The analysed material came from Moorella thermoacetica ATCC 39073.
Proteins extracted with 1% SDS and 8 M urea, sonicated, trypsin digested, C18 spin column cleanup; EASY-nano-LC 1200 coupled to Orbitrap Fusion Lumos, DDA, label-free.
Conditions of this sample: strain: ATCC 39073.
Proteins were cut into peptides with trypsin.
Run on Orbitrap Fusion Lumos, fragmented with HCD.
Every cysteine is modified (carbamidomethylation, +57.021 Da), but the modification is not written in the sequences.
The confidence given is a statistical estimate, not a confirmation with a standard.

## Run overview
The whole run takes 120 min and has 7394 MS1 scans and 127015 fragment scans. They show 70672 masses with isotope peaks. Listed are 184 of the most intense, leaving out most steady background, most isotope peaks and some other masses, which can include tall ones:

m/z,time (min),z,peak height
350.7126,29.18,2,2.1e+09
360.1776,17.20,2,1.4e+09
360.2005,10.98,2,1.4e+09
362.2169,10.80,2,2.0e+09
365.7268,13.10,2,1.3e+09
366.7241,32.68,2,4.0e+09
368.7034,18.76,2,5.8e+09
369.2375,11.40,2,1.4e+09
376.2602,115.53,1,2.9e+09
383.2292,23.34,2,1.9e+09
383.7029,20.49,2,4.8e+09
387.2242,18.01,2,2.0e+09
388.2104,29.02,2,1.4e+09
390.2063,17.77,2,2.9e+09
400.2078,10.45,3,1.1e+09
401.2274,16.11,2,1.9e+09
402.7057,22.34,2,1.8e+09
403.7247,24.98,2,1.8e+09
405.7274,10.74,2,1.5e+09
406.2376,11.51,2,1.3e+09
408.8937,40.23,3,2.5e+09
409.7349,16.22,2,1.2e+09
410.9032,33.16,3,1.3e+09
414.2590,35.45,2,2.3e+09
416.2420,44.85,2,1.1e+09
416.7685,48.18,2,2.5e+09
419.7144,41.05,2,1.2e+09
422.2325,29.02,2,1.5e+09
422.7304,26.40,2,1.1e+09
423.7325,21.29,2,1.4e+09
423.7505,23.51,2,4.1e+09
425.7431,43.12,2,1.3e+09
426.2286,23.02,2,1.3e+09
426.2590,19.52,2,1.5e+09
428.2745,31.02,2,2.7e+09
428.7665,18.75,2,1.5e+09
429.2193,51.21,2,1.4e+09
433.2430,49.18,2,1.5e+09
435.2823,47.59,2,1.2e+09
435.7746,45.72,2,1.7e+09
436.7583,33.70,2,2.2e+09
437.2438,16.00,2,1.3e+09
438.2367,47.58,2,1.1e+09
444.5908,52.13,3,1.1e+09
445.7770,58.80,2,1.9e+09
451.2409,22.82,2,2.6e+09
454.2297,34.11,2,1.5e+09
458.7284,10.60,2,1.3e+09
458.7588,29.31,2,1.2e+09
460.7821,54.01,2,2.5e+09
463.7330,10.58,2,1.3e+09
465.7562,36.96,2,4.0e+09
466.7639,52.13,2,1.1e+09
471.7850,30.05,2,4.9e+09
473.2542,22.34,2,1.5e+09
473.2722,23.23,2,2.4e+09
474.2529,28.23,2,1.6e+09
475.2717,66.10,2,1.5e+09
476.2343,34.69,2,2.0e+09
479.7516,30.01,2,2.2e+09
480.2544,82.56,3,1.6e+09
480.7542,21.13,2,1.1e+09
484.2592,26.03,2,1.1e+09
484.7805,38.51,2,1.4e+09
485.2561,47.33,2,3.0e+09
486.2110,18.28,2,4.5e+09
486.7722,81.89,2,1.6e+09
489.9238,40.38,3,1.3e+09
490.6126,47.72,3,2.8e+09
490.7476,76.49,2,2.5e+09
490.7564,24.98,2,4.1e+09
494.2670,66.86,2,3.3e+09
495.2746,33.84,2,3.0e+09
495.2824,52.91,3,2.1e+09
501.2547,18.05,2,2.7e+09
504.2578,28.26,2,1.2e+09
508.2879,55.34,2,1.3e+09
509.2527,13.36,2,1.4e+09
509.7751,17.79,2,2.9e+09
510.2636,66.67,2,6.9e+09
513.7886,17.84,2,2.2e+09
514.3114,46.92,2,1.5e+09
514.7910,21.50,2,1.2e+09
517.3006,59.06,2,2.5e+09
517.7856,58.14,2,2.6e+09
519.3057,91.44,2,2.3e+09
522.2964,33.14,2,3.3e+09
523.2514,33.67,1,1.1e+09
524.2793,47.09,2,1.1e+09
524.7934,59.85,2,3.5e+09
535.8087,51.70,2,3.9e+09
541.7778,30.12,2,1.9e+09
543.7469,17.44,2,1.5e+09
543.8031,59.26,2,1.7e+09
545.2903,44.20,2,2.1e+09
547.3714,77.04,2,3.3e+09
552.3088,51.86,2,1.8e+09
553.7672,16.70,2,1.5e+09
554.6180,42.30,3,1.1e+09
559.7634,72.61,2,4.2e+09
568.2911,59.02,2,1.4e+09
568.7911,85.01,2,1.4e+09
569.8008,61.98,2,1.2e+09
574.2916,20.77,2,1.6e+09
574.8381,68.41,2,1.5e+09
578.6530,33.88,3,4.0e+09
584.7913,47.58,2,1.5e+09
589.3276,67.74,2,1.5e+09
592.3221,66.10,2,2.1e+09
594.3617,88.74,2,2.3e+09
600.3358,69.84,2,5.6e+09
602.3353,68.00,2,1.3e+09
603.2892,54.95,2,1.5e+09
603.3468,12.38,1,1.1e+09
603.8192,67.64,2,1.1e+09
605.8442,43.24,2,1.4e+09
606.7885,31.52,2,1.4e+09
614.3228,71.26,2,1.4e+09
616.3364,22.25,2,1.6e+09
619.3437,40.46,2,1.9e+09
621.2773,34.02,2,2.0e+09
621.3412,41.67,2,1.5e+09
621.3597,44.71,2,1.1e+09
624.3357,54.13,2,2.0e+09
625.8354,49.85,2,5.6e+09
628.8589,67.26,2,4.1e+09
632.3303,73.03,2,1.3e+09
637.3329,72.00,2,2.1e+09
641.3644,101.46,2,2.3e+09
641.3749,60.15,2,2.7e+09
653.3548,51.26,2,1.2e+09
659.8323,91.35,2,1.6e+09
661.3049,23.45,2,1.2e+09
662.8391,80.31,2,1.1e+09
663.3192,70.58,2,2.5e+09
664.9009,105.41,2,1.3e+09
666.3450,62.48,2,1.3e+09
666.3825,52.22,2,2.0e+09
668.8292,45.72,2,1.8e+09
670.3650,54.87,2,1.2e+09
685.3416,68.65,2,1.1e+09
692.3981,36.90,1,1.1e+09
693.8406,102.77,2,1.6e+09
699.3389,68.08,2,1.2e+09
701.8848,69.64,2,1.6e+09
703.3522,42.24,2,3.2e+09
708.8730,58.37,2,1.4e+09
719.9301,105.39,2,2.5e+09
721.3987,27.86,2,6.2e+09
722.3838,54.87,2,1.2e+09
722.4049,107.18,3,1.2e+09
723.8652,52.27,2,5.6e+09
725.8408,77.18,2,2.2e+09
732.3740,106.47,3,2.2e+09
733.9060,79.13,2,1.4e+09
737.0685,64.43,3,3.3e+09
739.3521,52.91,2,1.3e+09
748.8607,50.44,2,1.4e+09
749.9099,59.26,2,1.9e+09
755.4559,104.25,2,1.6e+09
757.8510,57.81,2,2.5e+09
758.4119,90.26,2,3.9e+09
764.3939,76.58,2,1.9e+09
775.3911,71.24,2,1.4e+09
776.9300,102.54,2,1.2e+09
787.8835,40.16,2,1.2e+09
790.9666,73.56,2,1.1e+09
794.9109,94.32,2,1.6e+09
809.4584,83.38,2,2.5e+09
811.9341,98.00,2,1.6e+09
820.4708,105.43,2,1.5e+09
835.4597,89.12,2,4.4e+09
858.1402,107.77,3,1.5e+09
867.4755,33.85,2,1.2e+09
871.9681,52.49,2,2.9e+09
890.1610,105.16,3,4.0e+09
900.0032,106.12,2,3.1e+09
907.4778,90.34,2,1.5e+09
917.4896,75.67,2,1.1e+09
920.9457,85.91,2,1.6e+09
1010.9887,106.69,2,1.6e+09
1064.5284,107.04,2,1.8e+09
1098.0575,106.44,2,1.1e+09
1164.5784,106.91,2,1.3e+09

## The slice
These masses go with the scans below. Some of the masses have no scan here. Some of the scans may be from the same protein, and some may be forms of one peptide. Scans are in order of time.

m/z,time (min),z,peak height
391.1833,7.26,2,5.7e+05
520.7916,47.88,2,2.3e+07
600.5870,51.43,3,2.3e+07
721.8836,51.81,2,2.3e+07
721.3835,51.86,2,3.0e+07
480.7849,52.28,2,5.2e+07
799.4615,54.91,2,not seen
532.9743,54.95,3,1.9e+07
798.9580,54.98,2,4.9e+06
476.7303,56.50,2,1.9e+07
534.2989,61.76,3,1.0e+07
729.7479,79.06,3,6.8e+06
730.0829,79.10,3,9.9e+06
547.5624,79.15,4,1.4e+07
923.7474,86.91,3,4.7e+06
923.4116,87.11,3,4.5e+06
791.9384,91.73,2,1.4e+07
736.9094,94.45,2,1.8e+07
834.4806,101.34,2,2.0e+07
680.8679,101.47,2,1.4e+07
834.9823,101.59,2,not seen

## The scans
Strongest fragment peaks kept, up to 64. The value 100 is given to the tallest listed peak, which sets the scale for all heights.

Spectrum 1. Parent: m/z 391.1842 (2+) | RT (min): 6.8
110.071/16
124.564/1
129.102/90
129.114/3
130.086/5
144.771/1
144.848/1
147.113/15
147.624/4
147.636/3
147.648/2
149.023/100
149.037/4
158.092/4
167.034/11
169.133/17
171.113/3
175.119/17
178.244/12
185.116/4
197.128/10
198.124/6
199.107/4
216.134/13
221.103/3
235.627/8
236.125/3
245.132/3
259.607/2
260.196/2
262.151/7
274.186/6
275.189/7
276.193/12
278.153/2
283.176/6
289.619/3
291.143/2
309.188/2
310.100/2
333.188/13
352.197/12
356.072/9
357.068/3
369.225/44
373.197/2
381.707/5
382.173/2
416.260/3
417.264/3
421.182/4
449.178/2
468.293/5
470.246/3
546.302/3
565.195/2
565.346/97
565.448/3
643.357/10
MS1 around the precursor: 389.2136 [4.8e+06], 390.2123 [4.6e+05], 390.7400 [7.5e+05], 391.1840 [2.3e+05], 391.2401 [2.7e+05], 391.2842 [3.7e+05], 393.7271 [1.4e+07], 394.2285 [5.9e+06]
Fragment ions: 110.071 = immonium H, 129.114 = immonium R, 158.092 = y_1-NH3, 175.119 = y_1, 235.627 = y_4++, 262.151 = y_2, 291.143 = y_5-H2O++, 333.188 = y_3, 382.173 = precursor-H2O++, 421.182 = a_4, 449.178 = b_4, 470.246 = y_4
Plausible peptides: {"[Gln->pyro-Glu]-QAEHASR": "90%"}
Source protein: Aluminum resistance (Moth_1119, Q2RJF6)

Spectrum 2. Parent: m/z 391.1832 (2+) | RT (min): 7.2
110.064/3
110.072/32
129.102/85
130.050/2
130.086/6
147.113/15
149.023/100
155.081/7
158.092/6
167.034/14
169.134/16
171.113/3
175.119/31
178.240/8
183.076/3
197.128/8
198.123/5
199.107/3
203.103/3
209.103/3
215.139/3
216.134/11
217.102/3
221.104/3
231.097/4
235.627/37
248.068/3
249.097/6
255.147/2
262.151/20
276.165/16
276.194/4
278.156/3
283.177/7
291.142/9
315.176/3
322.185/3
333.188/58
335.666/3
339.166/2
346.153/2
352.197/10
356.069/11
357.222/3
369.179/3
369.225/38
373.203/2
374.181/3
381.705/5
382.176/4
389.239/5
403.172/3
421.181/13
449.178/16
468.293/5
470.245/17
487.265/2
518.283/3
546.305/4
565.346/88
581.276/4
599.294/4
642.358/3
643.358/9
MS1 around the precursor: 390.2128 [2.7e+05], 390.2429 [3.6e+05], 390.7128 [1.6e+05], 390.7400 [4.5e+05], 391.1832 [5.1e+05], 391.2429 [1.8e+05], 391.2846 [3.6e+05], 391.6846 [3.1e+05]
Same precursor as scan 1 and at about the same time. Recurring here: scan 1's b_4, y_1, y_2, y_3, y_4 and y_4++.
Fragment ions: 110.072 = immonium H, 155.081 = a_2, 158.092 = y_1-NH3, 175.119 = y_1, 183.076 = b_2, 235.627 = y_4++, 262.151 = y_2, 291.142 = y_5-H2O++, 315.176 = y_3-H2O, 333.188 = y_3, 335.666 = y_6++, 382.176 = precursor-H2O++, 421.181 = a_4, 449.178 = b_4, 470.245 = y_4, 581.276 = y_5-H2O, 599.294 = y_5
Plausible peptides: {"[Gln->pyro-Glu]-QAEHASR": "99%"}
Source protein: Aluminum resistance (Moth_1119, Q2RJF6)

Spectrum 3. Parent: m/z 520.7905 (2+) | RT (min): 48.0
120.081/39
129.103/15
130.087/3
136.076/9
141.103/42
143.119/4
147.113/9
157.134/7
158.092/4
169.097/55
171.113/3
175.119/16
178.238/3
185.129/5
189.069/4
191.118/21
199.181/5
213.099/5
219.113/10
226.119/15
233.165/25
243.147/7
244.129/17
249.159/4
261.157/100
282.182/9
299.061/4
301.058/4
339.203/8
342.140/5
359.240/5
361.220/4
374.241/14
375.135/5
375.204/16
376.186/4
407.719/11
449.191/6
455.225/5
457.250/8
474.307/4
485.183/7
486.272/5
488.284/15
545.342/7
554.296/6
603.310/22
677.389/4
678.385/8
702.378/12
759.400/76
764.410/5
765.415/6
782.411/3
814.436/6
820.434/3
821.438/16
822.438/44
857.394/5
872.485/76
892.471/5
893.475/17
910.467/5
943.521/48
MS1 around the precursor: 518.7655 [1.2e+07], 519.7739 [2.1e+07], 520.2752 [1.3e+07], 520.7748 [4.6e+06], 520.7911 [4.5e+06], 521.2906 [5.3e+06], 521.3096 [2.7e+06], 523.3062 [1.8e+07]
Fragment ions: 141.103 = a_2, 143.119 = internal LG-CO, 157.134 = internal AL-CO, 158.092 = y_1-NH3, 169.097 = b_2, 171.113 = internal LG, 175.119 = y_1, 185.129 = internal AL, 282.182 = b_3, 339.203 = b_4, 359.240 = y_3, 488.284 = y_4, 603.310 = y_5, 702.378 = y_6, 759.400 = y_7, 872.485 = y_8, 943.521 = y_9
Plausible peptides: {"PALGVDELAR": "99%"}
Source protein: Aluminum resistance (Moth_1119, Q2RJF6)

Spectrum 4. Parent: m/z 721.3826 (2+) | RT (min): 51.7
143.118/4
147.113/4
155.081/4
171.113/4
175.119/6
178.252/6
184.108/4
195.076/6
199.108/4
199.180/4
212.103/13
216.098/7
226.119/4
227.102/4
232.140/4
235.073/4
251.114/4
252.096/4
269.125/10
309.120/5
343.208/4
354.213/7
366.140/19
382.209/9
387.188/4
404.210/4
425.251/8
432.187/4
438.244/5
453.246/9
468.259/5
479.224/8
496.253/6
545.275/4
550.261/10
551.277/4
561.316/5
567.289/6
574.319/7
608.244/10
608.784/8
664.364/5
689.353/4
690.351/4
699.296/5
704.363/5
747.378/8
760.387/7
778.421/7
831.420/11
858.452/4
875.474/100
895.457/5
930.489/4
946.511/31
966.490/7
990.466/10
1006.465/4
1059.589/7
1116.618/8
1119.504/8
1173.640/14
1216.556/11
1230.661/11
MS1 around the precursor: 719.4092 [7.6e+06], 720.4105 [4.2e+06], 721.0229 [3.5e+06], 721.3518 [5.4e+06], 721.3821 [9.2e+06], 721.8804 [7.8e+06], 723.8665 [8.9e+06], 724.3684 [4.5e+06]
Fragment ions: 155.081 = internal PG, 175.119 = y_1, 184.108 = a_2, 195.076 = b_2-NH3, 212.103 = b_2, 226.119 = internal APG, 232.140 = y_2, 251.114 = b_3-H2O, 252.096 = b_3-NH3, 269.125 = b_3, 309.120 = b_4-NH3, 366.140 = b_5-NH3, 382.209 = internal PGGGL, 432.187 = internal PGGGY, 438.244 = y_9++, 453.246 = internal PGGGLA, 468.259 = a_6, 479.224 = b_6-NH3, 496.253 = b_6, 545.275 = internal PGGGYI, 550.261 = b_7-NH3, 567.289 = b_7, 664.364 = y_15++, 778.421 = y_8, 858.452 = y_9-NH3, 875.474 = y_9, 946.511 = y_10, 1059.589 = y_11, 1116.618 = y_12, 1173.640 = y_13, 1230.661 = y_14
Plausible peptides: {"NPGGGLAPGGGYIVGR": "99%"}
Source protein: Aluminum resistance (Moth_1119, Q2RJF6)
Looks chimeric with: IGIDPGHGGSDPGAVAADGLQEK (3+), giving 147.113 = y_1, 171.113 = b_2, 574.319 = y_5, 747.378 = b_8, 760.387 = y_7, 831.420 = y_8, 930.489 = y_9, 1006.465 = b_11

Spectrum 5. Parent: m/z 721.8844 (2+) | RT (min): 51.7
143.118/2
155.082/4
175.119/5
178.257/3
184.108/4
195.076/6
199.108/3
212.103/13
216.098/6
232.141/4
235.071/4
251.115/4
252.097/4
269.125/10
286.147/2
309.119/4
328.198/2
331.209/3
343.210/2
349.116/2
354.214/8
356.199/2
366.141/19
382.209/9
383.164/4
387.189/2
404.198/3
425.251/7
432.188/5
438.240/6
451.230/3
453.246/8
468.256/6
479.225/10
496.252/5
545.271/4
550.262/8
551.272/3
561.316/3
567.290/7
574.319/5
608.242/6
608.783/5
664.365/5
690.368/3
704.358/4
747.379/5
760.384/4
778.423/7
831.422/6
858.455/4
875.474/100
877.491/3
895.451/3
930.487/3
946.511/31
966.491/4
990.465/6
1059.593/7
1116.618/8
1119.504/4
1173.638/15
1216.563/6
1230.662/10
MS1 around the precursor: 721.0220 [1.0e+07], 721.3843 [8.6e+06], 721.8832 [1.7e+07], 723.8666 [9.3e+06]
Fragment ions: 155.082 = internal PG, 175.119 = y_1, 184.108 = a_2, 195.076 = b_2-NH3, 212.103 = b_2, 232.141 = y_2, 251.115 = b_3-H2O, 252.097 = b_3-NH3, 269.125 = b_3, 309.119 = b_4-NH3, 331.209 = y_3, 366.141 = b_5-NH3, 382.209 = internal PGGGL, 383.164 = b_5, 432.188 = internal PGGGY, 438.240 = y_9++, 453.246 = internal PGGGLA, 468.256 = a_6, 479.225 = b_6-NH3, 496.252 = b_6, 545.271 = internal PGGGYI, 550.262 = b_7-NH3, 567.290 = b_7, 778.423 = y_8, 858.455 = y_9-NH3, 875.474 = y_9, 946.511 = y_10, 1059.593 = y_11, 1116.618 = y_12, 1173.638 = y_13, 1230.662 = y_14
Plausible peptides: {"NPGGGLAPGGGYIVGR isolated at M+1": "99%"}
Source protein: Aluminum resistance (Moth_1119, Q2RJF6)

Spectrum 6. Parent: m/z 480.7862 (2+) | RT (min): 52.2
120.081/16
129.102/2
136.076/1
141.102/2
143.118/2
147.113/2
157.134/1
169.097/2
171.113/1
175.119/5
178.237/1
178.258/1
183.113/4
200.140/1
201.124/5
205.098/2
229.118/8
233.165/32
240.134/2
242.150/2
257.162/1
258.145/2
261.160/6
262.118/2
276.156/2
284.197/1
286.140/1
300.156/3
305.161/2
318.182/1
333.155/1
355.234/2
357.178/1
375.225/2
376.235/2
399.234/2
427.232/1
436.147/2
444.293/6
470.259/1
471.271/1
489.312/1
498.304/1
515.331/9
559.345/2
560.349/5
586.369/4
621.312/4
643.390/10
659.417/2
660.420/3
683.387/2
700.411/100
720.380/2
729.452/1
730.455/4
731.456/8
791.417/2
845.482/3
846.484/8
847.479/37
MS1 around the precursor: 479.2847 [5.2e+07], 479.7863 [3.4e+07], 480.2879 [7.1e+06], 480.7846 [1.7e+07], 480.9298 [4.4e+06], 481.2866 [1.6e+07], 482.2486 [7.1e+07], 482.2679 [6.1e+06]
Fragment ions: 120.081 = immonium F, 143.118 = internal GL-CO, 171.113 = internal GL, 175.119 = y_1, 205.098 = internal FG, 233.165 = a_2, 242.150 = internal AGL, 257.162 = y_2-NH3, 261.160 = b_2, 262.118 = internal FGG, 318.182 = b_3, 333.155 = internal FGGA, 444.293 = y_4, 498.304 = y_5-NH3, 515.331 = y_5, 586.369 = y_6, 643.390 = y_7, 683.387 = y_8-NH3, 700.411 = y_8, 847.479 = y_9
Plausible peptides: {"IFGGAAGLVR": "99%"}
Source protein: Aluminum resistance (Moth_1119, Q2RJF6)
Looks chimeric with: LDAVALVEK (2+), giving 147.113 = y_1, 229.118 = b_2, 276.156 = y_2, 300.156 = b_3, 375.225 = y_3, 470.259 = b_5, 559.345 = y_5, 729.452 = y_7

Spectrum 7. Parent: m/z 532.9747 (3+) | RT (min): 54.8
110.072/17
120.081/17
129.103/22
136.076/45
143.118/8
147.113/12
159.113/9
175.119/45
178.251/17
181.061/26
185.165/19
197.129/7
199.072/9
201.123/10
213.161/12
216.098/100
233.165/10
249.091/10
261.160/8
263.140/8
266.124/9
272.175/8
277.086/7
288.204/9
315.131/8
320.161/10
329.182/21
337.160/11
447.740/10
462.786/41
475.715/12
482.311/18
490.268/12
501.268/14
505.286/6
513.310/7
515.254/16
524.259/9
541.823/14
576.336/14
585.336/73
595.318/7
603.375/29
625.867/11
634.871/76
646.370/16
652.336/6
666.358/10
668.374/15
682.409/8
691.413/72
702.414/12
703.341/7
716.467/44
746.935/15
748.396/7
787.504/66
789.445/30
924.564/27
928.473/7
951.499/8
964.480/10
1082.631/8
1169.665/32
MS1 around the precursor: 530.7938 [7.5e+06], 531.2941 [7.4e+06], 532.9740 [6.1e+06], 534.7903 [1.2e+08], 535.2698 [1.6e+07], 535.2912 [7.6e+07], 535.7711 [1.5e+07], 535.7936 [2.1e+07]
Fragment ions: 110.072 = immonium H, 175.119 = y_1, 185.165 = internal IV-CO, 199.072 = b_2-NH3, 213.161 = internal IV, 216.098 = b_2, 288.204 = y_2, 329.182 = b_3, 462.786 = y_8++, 513.310 = y_9++, 541.823 = y_10++, 576.336 = y_11-H2O++, 585.336 = y_11++, 625.867 = y_12-H2O++, 634.871 = y_12++, 682.409 = y_13-H2O++, 691.413 = y_13++, 716.467 = y_6, 746.935 = y_14-NH3++, 787.504 = y_7, 924.564 = y_8, 1082.631 = y_10, 1169.665 = y_11
Plausible peptides: {"SQIVSGTHALTLTLR": "99%"}
Source protein: Aluminum resistance (Moth_1119, Q2RJF6)

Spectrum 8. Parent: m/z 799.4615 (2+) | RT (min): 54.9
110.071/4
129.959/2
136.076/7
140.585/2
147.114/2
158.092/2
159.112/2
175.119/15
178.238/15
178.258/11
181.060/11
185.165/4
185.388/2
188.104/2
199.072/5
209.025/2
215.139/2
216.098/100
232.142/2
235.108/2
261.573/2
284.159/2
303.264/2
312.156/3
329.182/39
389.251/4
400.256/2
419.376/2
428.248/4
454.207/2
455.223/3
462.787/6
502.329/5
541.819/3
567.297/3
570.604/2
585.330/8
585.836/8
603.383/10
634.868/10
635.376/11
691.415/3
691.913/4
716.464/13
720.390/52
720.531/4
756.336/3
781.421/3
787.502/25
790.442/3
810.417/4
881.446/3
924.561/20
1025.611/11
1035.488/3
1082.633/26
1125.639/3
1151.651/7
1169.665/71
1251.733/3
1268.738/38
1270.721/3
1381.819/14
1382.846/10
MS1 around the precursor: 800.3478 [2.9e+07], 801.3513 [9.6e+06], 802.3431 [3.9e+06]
Fragment ions: 110.071 = immonium H, 158.092 = y_1-NH3, 175.119 = y_1, 188.104 = a_2, 199.072 = b_2-NH3, 215.139 = internal LT, 216.098 = b_2, 312.156 = b_3-NH3, 329.182 = b_3, 389.251 = y_3, 400.256 = a_4, 428.248 = b_4, 462.787 = y_8++, 502.329 = y_4, 541.819 = y_10++, 585.330 = y_11++, 585.836 = y_11++ 13C, 603.383 = y_5, 634.868 = y_12++, 635.376 = y_12++ 13C, 691.415 = y_13++, 691.913 = y_13++ 13C, 716.464 = y_6, 787.502 = y_7, 790.442 = precursor-NH3++, 810.417 = b_8, 881.446 = b_9, 924.561 = y_8, 1025.611 = y_9, 1082.633 = y_10, 1151.651 = y_11-H2O, 1169.665 = y_11, 1268.738 = y_12, 1381.819 = y_13
Plausible peptides: {"SQIVSGTHALTLTLR isolated at M+1": "99%"}
Source protein: Aluminum resistance (Moth_1119, Q2RJF6)

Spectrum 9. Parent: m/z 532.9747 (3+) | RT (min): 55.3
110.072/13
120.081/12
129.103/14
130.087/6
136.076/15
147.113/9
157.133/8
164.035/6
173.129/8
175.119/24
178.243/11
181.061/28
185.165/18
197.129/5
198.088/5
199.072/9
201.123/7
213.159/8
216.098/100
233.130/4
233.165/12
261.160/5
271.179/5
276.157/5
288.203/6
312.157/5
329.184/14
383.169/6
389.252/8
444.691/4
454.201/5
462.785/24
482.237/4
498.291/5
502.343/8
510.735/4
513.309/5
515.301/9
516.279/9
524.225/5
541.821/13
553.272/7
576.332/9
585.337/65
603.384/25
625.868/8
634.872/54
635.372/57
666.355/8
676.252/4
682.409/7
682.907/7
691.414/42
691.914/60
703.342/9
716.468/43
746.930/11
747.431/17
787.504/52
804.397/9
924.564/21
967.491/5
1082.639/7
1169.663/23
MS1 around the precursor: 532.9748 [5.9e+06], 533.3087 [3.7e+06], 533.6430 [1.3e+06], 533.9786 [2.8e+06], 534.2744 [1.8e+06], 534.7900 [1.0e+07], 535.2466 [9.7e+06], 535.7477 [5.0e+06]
The same precursor as scan 7 and at about the same time. Shared peaks include scan 7's y_8++, y_9++, y_10, y_10++, y_11, y_11++, y_12++ and y_13++.
Fragment ions: 110.072 = immonium H, 175.119 = y_1, 185.165 = internal IV-CO, 198.088 = b_2-H2O, 199.072 = b_2-NH3, 213.159 = internal IV, 216.098 = b_2, 271.179 = y_2-NH3, 288.203 = y_2, 312.157 = b_3-NH3, 329.184 = b_3, 383.169 = internal SGTH, 389.252 = y_3, 462.785 = y_8++, 513.309 = y_9++, 541.821 = y_10++, 576.332 = y_11-H2O++, 585.337 = y_11++, 603.384 = y_5, 625.868 = y_12-H2O++, 634.872 = y_12++, 635.372 = y_12++ 13C, 682.409 = y_13-H2O++, 682.907 = y_13-H2O++ 13C, 691.414 = y_13++, 691.914 = y_13++ 13C, 716.468 = y_6, 746.930 = y_14-NH3++, 747.431 = y_14-NH3++ 13C, 787.504 = y_7, 924.564 = y_8, 1082.639 = y_10, 1169.663 = y_11
Plausible peptides: {"SQIVSGTHALTLTLR": "99%"}
Source protein: Aluminum resistance (Moth_1119, Q2RJF6)

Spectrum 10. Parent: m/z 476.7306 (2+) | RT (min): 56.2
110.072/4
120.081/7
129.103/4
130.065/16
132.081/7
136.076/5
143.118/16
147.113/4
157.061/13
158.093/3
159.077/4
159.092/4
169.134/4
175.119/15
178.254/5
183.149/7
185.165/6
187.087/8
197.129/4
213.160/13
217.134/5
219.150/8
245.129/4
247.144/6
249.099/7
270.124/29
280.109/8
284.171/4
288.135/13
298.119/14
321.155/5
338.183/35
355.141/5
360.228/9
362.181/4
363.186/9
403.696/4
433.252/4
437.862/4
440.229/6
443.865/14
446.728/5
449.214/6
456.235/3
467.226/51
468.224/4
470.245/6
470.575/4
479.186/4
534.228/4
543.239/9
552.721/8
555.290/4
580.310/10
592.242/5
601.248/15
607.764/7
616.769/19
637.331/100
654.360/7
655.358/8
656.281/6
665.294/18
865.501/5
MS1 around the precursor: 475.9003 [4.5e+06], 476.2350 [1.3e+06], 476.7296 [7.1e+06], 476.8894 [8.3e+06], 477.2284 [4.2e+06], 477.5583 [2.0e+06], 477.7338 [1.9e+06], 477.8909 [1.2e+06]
Fragment ions: 136.076 = immonium Y, 158.093 = y_1-NH3, 159.092 = immonium W, 175.119 = y_1, 288.135 = a_2, 298.119 = b_2-H2O, 321.155 = y_2-NH3, 338.183 = y_2, 355.141 = b_3-H2O, 403.696 = y_6-NH3++, 449.214 = y_3-H2O, 467.226 = y_3, 580.310 = y_4, 637.331 = y_5
Plausible peptides: {"EWGIEYR": "99%"}
Source protein: Aluminum resistance (Moth_1119, Q2RJF6)

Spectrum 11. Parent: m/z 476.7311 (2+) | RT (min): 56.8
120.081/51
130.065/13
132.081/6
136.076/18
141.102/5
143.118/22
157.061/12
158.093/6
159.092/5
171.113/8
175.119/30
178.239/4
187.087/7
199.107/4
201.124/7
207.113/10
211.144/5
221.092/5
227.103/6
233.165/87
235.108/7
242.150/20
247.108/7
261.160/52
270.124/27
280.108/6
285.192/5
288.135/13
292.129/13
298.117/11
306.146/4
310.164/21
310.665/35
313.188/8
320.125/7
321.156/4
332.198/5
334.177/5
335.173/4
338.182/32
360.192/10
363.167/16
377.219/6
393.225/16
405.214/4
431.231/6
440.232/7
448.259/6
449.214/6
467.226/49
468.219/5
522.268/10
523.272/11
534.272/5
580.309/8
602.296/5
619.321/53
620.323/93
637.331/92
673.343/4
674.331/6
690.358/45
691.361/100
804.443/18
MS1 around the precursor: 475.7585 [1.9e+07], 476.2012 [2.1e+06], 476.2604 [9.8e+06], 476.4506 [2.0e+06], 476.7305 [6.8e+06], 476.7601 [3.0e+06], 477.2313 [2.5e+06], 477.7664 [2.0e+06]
Same precursor as scan 10. Recurring here: scan 10's y_1, y_2, y_3, y_4 and y_5.
Fragment ions: 136.076 = immonium Y, 158.093 = y_1-NH3, 159.092 = immonium W, 175.119 = y_1, 288.135 = a_2, 298.117 = b_2-H2O, 310.164 = y_5-H2O++, 321.156 = y_2-NH3, 338.182 = y_2, 449.214 = y_3-H2O, 467.226 = y_3, 468.219 = precursor-NH3++, 580.309 = y_4, 619.321 = y_5-H2O, 637.331 = y_5
Plausible peptides: {"EWGIEYR": "99%"}
Source protein: Aluminum resistance (Moth_1119, Q2RJF6)
Looks chimeric with: FLAPEFAR (2+), giving 261.160 = b_2, 332.198 = b_3, 393.225 = y_3, 522.268 = y_4, 690.358 = y_6

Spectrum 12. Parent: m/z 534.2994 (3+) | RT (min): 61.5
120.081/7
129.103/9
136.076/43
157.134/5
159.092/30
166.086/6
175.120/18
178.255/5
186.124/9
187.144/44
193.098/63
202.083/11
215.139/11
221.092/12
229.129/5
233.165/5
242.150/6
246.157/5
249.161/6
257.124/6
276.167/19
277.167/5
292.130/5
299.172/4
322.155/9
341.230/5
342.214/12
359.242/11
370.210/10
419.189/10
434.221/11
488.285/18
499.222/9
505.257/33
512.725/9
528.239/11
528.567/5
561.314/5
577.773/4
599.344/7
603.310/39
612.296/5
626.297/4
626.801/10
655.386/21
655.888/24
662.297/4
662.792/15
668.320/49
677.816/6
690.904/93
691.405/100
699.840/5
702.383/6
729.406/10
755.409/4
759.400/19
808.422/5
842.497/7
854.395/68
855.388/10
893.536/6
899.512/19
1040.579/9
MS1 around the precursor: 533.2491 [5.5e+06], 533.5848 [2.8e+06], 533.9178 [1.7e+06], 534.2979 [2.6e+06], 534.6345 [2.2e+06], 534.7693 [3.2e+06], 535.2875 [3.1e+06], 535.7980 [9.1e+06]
Relative to scan 3, this peptide measures about 560.31 Da heavier. Recurring here: that scan's y_1, y_3, y_4, y_5, y_6 and y_7. Moved by the same mass: that scan's b_2 to 729.406 (b_7 here), b_3 to 842.497 (b_8 here), b_4 to 899.512 (b_9 here).
Fragment ions: 136.076 = immonium Y, 175.120 = y_1, 193.098 = a_2, 221.092 = b_2, 229.129 = y_2-NH3, 242.150 = internal ALG, 246.157 = y_2, 292.130 = b_3, 341.230 = y_3-H2O, 342.214 = y_3-NH3, 359.242 = y_3, 488.285 = y_4, 561.314 = b_5, 603.310 = y_5, 655.386 = y_12++, 655.888 = y_12++ 13C, 690.904 = y_13++, 691.405 = y_13++ 13C, 702.383 = y_6, 729.406 = b_7, 759.400 = y_7, 842.497 = b_8, 899.512 = b_9, 1040.579 = y_10
Plausible peptides: {"GYALRPALGVDELAR": "99%"}
Source protein: Aluminum resistance (Moth_1119, Q2RJF6)
Looks chimeric with: TLWYAGMAR (2+), giving 215.139 = b_2, 434.221 = y_4, 505.257 = y_5, 668.320 = y_6, 854.395 = y_7

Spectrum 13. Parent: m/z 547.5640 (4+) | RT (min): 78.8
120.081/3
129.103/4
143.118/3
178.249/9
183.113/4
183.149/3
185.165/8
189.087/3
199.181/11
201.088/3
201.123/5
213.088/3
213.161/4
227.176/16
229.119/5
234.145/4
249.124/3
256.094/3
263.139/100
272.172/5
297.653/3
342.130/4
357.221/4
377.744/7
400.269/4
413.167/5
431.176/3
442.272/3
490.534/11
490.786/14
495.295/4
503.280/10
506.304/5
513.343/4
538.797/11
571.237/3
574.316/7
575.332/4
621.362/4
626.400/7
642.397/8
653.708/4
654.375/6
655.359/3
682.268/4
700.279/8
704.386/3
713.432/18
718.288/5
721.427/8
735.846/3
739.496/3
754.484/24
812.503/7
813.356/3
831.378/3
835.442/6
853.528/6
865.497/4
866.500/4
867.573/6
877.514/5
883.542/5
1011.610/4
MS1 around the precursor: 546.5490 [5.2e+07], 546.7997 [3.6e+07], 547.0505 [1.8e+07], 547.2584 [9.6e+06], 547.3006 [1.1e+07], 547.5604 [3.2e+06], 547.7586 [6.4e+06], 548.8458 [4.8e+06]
Fragment ions: 201.123 = a_2, 229.119 = b_2, 272.172 = y_2, 357.221 = y_6++, 400.269 = y_3, 442.272 = y_8++, 490.534 = y_20++++, 490.786 = y_20++++ 13C, 506.304 = y_10++, 621.362 = y_19+++, 642.397 = y_5, 653.708 = y_20+++, 713.432 = y_6, 812.503 = y_7, 866.500 = y_8-NH3, 883.542 = y_8, 1011.610 = y_10
Plausible peptides: {"LDPAGRPDLAGLGAAVAEIKPR": "90%"}
Source protein: Aluminum resistance (Moth_1119, Q2RJF6)

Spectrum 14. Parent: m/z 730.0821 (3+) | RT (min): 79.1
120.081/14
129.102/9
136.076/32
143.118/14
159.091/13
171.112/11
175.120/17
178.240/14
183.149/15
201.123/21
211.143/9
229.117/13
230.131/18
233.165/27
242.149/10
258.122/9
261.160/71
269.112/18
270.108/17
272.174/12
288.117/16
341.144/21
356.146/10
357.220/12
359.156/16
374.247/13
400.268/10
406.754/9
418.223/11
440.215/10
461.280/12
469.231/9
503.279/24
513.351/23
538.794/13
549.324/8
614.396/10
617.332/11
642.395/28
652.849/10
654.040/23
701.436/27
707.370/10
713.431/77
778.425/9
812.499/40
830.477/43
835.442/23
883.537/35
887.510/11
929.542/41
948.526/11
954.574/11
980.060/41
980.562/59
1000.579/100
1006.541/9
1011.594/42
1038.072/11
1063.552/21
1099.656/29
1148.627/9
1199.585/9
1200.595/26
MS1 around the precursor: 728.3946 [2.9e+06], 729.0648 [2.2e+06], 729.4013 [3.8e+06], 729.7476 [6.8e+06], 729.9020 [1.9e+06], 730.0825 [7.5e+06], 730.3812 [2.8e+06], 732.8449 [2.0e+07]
Fragment ions: 175.120 = y_1, 201.123 = a_2, 229.117 = b_2, 242.149 = internal LAG, 272.174 = y_2, 341.144 = internal DPAG, 357.220 = y_6++, 400.268 = y_3, 406.754 = y_7++, 513.351 = y_4, 617.332 = b_13++, 642.395 = y_5, 652.849 = b_14++, 713.431 = y_6, 812.499 = y_7, 883.537 = y_8, 887.510 = y_18-NH3++, 954.574 = y_9, 980.060 = y_20++, 980.562 = y_20++ 13C, 1006.541 = b_10, 1011.594 = y_10, 1063.552 = b_11
Plausible peptides: {"LDPAGRPDLAGLGAAVAEIKPR isolated at M+1": "99%"}
Source protein: Aluminum resistance (Moth_1119, Q2RJF6)

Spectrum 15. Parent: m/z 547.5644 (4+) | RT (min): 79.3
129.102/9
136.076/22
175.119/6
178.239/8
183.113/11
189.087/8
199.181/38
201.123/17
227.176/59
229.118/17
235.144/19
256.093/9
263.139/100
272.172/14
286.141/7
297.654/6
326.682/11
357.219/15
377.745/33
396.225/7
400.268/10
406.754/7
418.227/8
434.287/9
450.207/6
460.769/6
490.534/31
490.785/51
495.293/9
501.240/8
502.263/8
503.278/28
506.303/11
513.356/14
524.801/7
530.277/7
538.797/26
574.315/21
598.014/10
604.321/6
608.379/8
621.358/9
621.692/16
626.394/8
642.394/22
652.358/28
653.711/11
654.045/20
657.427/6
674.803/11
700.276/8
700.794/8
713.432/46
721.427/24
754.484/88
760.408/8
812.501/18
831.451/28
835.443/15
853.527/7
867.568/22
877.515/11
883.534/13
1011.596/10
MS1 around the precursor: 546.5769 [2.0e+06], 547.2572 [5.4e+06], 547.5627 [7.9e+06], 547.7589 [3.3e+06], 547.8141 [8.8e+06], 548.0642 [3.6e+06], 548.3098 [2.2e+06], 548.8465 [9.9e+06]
The same precursor as scan 13. Recurring here: scan 13's y_6++, y_7, y_8, y_10, y_10++, y_19+++, y_20+++ and y_20++++.
Fragment ions: 175.119 = y_1, 201.123 = a_2, 229.118 = b_2, 272.172 = y_2, 357.219 = y_6++, 400.268 = y_3, 406.754 = y_7++, 490.534 = y_20++++, 490.785 = y_20++++ 13C, 506.303 = y_10++, 513.356 = y_4, 621.358 = y_19+++, 621.692 = y_19+++ 13C, 642.394 = y_5, 653.711 = y_20+++, 654.045 = y_20+++ 13C, 713.432 = y_6, 812.501 = y_7, 883.534 = y_8, 1011.596 = y_10
Plausible peptides: {"LDPAGRPDLAGLGAAVAEIKPR": "99%"}
Source protein: Aluminum resistance (Moth_1119, Q2RJF6)

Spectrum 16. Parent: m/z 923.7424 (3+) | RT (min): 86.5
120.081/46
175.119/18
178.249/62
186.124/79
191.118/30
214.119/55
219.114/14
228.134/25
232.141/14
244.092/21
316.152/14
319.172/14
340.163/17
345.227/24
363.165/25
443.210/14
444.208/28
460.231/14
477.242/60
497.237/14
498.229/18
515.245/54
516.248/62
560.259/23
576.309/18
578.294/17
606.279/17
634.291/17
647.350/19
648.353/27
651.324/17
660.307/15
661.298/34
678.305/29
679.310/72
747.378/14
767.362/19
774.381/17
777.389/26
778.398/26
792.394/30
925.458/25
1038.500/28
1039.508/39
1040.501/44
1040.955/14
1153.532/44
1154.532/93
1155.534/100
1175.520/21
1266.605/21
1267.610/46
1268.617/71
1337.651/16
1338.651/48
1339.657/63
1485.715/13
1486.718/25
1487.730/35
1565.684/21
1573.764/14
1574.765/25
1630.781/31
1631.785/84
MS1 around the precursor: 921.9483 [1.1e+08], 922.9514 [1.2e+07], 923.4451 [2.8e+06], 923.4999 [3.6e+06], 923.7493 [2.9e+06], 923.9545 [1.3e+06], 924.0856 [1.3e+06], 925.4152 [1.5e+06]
Fragment ions: 120.081 = immonium F, 175.119 = y_1, 191.118 = a_2, 219.114 = b_2, 232.141 = y_2, 319.172 = a_3, 345.227 = y_3, 767.362 = y_7, 1040.955 = y_18++, 1154.532 = y_21++, 1175.520 = y_11
Plausible peptides: {"AFQDAGVTEFHFQ[Deamidated]DSTGYGYSDLGR": "65%", "AFQ[Deamidated]DAGVTEFHFQDSTGYGYSDLGR": "5%", "AFQDAGVTEFHFQDSTGYGYSDLGR isolated at M+1": "5%", "other": "25%"}
The extra dalton could be deamidation or an isotope peak.
Source protein: Aluminum resistance (Moth_1119, Q2RJF6), if the peptide is right

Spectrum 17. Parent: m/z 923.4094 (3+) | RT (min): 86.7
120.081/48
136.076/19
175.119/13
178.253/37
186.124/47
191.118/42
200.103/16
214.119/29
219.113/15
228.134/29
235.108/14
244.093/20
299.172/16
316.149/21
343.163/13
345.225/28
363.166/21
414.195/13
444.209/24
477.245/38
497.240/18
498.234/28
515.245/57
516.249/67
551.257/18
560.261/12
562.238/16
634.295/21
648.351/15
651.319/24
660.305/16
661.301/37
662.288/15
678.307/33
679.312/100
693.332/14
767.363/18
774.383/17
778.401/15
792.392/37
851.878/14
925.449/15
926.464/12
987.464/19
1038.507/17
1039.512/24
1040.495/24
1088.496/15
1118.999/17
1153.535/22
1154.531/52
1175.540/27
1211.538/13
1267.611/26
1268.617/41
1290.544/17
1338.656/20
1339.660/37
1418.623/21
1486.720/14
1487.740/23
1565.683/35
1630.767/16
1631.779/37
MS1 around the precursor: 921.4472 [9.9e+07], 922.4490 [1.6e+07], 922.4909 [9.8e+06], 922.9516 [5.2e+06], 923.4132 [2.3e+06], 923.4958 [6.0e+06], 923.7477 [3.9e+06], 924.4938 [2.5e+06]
Fragment ions: 120.081 = immonium F, 136.076 = immonium Y, 175.119 = y_1, 191.118 = a_2, 219.113 = b_2, 228.134 = internal AGV, 244.093 = internal DAG, 316.149 = internal SDL, 343.163 = internal DAGV, 345.225 = y_3, 560.261 = internal FHFQ, 693.332 = y_6-NH3, 767.363 = y_7, 851.878 = y_15++, 987.464 = y_9, 1088.496 = y_10, 1175.540 = y_11, 1211.538 = y_22++, 1290.544 = y_12, 1418.623 = y_13, 1565.683 = y_14
Plausible peptides: {"AFQDAGVTEFHFQDSTGYGYSDLGR": "99%"}
Source protein: Aluminum resistance (Moth_1119, Q2RJF6)

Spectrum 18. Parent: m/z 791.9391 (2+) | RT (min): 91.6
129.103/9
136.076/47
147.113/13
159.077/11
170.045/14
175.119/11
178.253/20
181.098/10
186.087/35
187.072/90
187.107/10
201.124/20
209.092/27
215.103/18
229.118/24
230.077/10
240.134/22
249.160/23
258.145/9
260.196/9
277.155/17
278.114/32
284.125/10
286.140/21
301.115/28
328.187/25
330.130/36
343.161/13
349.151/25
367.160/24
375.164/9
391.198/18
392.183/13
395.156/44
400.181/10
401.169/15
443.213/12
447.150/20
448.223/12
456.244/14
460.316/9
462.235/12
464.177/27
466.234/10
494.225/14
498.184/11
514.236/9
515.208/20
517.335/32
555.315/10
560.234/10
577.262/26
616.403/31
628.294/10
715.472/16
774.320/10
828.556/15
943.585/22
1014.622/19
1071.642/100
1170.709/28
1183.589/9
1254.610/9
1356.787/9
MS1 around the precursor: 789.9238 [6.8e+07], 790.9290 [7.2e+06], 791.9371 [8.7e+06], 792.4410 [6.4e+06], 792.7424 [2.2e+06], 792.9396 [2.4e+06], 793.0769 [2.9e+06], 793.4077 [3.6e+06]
Fragment ions: 129.103 = y_1-H2O, 147.113 = y_1, 209.092 = b_2-H2O, 240.134 = internal GSL-H2O, 258.145 = internal GSL, 260.196 = y_2, 284.125 = b_3, 286.140 = internal GEV, 328.187 = internal DLV, 343.161 = internal GEVG, 395.156 = b_4-H2O, 460.316 = y_4, 494.225 = b_5-H2O, 517.335 = y_5, 616.403 = y_6, 715.472 = y_7, 828.556 = y_8, 943.585 = y_9, 1014.622 = y_10, 1071.642 = y_11, 1170.709 = y_12, 1356.787 = y_14
Plausible peptides: {"EPGEVGADLVVGSLIK": "99%"}
Source protein: Aluminum resistance (Moth_1119, Q2RJF6)

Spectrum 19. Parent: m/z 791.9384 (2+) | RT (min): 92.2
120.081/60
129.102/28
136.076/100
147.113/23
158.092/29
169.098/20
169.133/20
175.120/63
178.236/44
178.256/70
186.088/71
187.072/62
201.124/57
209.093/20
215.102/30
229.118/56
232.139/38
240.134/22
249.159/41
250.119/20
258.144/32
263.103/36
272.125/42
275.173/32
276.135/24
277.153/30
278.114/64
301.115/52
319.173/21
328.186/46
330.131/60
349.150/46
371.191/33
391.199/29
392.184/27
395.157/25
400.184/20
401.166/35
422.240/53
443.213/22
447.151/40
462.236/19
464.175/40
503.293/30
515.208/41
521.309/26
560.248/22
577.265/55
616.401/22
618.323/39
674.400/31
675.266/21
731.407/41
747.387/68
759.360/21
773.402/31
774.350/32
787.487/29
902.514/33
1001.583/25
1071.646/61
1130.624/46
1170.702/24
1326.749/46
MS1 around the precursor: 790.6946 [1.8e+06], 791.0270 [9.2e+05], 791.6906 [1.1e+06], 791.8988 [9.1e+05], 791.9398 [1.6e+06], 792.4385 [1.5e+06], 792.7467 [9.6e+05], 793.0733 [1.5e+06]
The same precursor as scan 18. The peaks in common include scan 18's y_1, y_6, y_11 and y_12.
Fragment ions: 129.102 = y_1-H2O, 147.113 = y_1, 209.093 = b_2-H2O, 395.157 = b_4-H2O, 616.401 = y_6, 1071.646 = y_11, 1170.702 = y_12
Plausible peptides: {"EPGEVGADLVVGSLIK": "90%"}
Source protein: Aluminum resistance (Moth_1119, Q2RJF6)

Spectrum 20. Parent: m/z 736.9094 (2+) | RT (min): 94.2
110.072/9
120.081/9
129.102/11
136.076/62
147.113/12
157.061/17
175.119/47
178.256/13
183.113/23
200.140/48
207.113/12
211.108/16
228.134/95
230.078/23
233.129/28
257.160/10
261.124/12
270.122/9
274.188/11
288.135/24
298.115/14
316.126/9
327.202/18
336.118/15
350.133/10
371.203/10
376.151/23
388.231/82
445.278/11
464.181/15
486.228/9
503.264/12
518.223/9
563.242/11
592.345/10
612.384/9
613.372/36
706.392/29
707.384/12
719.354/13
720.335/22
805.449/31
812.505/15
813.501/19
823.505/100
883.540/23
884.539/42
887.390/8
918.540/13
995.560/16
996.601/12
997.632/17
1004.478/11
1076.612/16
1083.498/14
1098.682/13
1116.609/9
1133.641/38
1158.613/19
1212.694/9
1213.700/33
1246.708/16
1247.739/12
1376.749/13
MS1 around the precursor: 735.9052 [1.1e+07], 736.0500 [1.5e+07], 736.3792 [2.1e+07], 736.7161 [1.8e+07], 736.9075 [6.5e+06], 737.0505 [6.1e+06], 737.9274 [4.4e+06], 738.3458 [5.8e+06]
Fragment ions: 136.076 = immonium Y, 175.119 = y_1, 233.129 = a_2, 261.124 = b_2, 376.151 = b_3, 612.384 = y_6, 812.505 = y_8, 883.540 = y_9, 1212.694 = y_12
Plausible peptides: {"PYDTLATVIGLGPR": "80%", "other": "20%"}
Source protein: Aluminum resistance (Moth_1119, Q2RJF6), if the peptide is right

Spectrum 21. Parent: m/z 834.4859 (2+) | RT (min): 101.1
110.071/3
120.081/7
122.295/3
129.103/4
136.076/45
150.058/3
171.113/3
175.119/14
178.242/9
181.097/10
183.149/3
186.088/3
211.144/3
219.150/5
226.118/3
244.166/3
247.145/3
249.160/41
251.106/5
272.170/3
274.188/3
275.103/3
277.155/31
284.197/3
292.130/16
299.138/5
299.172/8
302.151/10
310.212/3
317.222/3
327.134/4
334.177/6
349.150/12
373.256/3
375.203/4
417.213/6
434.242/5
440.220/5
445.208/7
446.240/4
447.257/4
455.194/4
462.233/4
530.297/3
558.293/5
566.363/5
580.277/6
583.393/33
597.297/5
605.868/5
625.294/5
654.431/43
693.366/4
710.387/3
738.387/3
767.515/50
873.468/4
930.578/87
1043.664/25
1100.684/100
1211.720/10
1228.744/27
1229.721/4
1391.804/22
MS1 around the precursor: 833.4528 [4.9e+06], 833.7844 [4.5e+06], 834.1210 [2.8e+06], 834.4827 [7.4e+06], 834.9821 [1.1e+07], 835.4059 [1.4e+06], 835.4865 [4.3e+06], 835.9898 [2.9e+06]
Fragment ions: 136.076 = immonium Y, 171.113 = internal GL, 175.119 = y_1, 183.149 = internal PI-CO, 186.088 = internal QG, 211.144 = internal PI, 249.160 = a_2, 274.188 = y_2, 277.155 = b_2, 292.130 = internal YQ, 299.138 = internal YY-CO, 299.172 = internal QGL, 310.212 = internal PIV, 327.134 = internal YY, 334.177 = internal GLY, 349.150 = internal YQG, 373.256 = y_3, 440.220 = b_3, 447.257 = internal GLYL, 455.194 = internal YYQ, 462.233 = internal YQGL, 566.363 = y_5-NH3, 583.393 = y_5, 625.294 = b_5, 654.431 = y_6, 710.387 = a_6, 738.387 = b_6, 767.515 = y_7, 930.578 = y_8, 1043.664 = y_9, 1100.684 = y_10, 1211.720 = y_11-NH3, 1228.744 = y_11, 1391.804 = y_12
Plausible peptides: {"LYYQGLYLAPIVVR": "90%"}
Source protein: Aluminum resistance (Moth_1119, Q2RJF6)

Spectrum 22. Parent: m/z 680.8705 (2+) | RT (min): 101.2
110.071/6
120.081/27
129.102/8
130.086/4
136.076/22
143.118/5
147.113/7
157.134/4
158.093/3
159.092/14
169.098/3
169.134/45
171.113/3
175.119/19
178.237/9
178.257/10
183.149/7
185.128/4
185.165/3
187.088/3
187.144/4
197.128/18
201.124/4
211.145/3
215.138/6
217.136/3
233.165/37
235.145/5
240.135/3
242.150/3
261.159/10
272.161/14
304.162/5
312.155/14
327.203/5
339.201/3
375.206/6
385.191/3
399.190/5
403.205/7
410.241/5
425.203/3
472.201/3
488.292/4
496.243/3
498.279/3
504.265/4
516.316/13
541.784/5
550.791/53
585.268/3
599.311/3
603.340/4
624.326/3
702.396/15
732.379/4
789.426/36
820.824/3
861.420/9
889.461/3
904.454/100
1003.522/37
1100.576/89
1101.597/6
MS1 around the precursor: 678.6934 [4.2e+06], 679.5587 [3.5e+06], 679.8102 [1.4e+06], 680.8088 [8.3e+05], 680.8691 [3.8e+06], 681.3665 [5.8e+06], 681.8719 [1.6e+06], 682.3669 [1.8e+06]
Fragment ions: 120.081 = immonium F, 158.093 = y_1-NH3, 159.092 = immonium W, 169.134 = internal PV-CO, 175.119 = y_1, 197.128 = internal PV, 233.165 = a_2, 261.159 = b_2, 304.162 = y_2, 312.155 = internal PVD, 399.190 = internal PVDS, 516.316 = y_4, 541.784 = y_9-H2O++, 550.791 = y_9++, 585.268 = internal PVDSW, 624.326 = y_10++, 702.396 = y_5, 789.426 = y_6, 904.454 = y_7, 1003.522 = y_8, 1100.576 = y_9
Plausible peptides: {"LFPVDSWLVER": "99%"}
Source protein: Aluminum resistance (Moth_1119, Q2RJF6)

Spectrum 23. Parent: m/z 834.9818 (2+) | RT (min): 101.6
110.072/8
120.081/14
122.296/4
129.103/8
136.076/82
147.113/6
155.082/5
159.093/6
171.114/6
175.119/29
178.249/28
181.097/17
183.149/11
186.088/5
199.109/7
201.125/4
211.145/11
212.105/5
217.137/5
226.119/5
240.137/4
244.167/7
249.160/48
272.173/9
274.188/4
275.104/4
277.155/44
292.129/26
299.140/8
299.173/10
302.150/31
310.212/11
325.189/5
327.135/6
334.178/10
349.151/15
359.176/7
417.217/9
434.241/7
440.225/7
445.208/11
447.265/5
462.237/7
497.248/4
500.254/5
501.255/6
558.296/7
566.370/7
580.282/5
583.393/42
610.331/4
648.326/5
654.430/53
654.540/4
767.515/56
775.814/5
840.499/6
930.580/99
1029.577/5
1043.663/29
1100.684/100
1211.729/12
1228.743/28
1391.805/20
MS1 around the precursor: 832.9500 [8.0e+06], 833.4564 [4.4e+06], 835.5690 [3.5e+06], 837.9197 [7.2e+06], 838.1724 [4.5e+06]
Fragment ions: 136.076 = immonium Y, 171.114 = internal GL, 175.119 = y_1, 183.149 = internal PI-CO, 186.088 = internal QG, 211.145 = internal PI, 249.160 = a_2, 274.188 = y_2, 277.155 = b_2, 292.129 = internal YQ, 299.140 = internal YY-CO, 299.173 = internal QGL, 310.212 = internal PIV, 327.135 = internal YY, 334.178 = internal GLY, 349.151 = internal YQG, 462.237 = internal YQGL, 566.370 = y_5-NH3, 583.393 = y_5, 654.430 = y_6, 767.515 = y_7, 930.580 = y_8, 1043.663 = y_9, 1100.684 = y_10, 1228.743 = y_11, 1391.805 = y_12
Plausible peptides: {"LYYQGLYLAPIVVR isolated at M+1": "99%"}
Source protein: Aluminum resistance (Moth_1119, Q2RJF6)

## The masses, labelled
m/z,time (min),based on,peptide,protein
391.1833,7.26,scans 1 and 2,[Gln->pyro-Glu]-QAEHASR,Aluminum resistance (Q2RJF6)
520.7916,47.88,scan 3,PALGVDELAR,Aluminum resistance (Q2RJF6)
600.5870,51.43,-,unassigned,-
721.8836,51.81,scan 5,NPGGGLAPGGGYIVGR isolated at M+1,Aluminum resistance (Q2RJF6)
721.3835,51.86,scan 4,NPGGGLAPGGGYIVGR,Aluminum resistance (Q2RJF6)
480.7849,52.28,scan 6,IFGGAAGLVR,Aluminum resistance (Q2RJF6)
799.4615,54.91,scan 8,SQIVSGTHALTLTLR isolated at M+1,Aluminum resistance (Q2RJF6)
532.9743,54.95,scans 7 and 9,SQIVSGTHALTLTLR,Aluminum resistance (Q2RJF6)
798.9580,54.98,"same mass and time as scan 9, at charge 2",SQIVSGTHALTLTLR,Aluminum resistance (Q2RJF6)
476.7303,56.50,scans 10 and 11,EWGIEYR,Aluminum resistance (Q2RJF6)
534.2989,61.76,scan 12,GYALRPALGVDELAR,Aluminum resistance (Q2RJF6)
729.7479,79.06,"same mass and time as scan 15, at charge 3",LDPAGRPDLAGLGAAVAEIKPR,Aluminum resistance (Q2RJF6)
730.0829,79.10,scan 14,LDPAGRPDLAGLGAAVAEIKPR isolated at M+1,Aluminum resistance (Q2RJF6)
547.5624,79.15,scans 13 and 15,LDPAGRPDLAGLGAAVAEIKPR,Aluminum resistance (Q2RJF6)
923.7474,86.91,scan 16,AFQDAGVTEFHFQ[Deamidated]DSTGYGYSDLGR (uncertain),"Aluminum resistance (Q2RJF6), if the peptide is right"
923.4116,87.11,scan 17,AFQDAGVTEFHFQDSTGYGYSDLGR,Aluminum resistance (Q2RJF6)
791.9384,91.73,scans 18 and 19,EPGEVGADLVVGSLIK,Aluminum resistance (Q2RJF6)
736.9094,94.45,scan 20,PYDTLATVIGLGPR (uncertain),"Aluminum resistance (Q2RJF6), if the peptide is right"
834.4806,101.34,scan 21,LYYQGLYLAPIVVR,Aluminum resistance (Q2RJF6)
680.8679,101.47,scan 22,LFPVDSWLVER,Aluminum resistance (Q2RJF6)
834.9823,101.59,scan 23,LYYQGLYLAPIVVR isolated at M+1,Aluminum resistance (Q2RJF6)

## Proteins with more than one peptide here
- Scans 1, 2, 3, 4, 5, 6, 7, 8, 9, 10, 11, 12, 13, 14, 15, 17, 18, 19, 21, 22 and 23: 12 peptides of Aluminum resistance (Moth_1119, Q2RJF6). These scans cover residues 10-20, 23-29, 49-73, 83-107, 143-149, 153-174, 183-197, 225-256 and 284-297 of its 431 residues. Scans 16 and 20 may belong here too.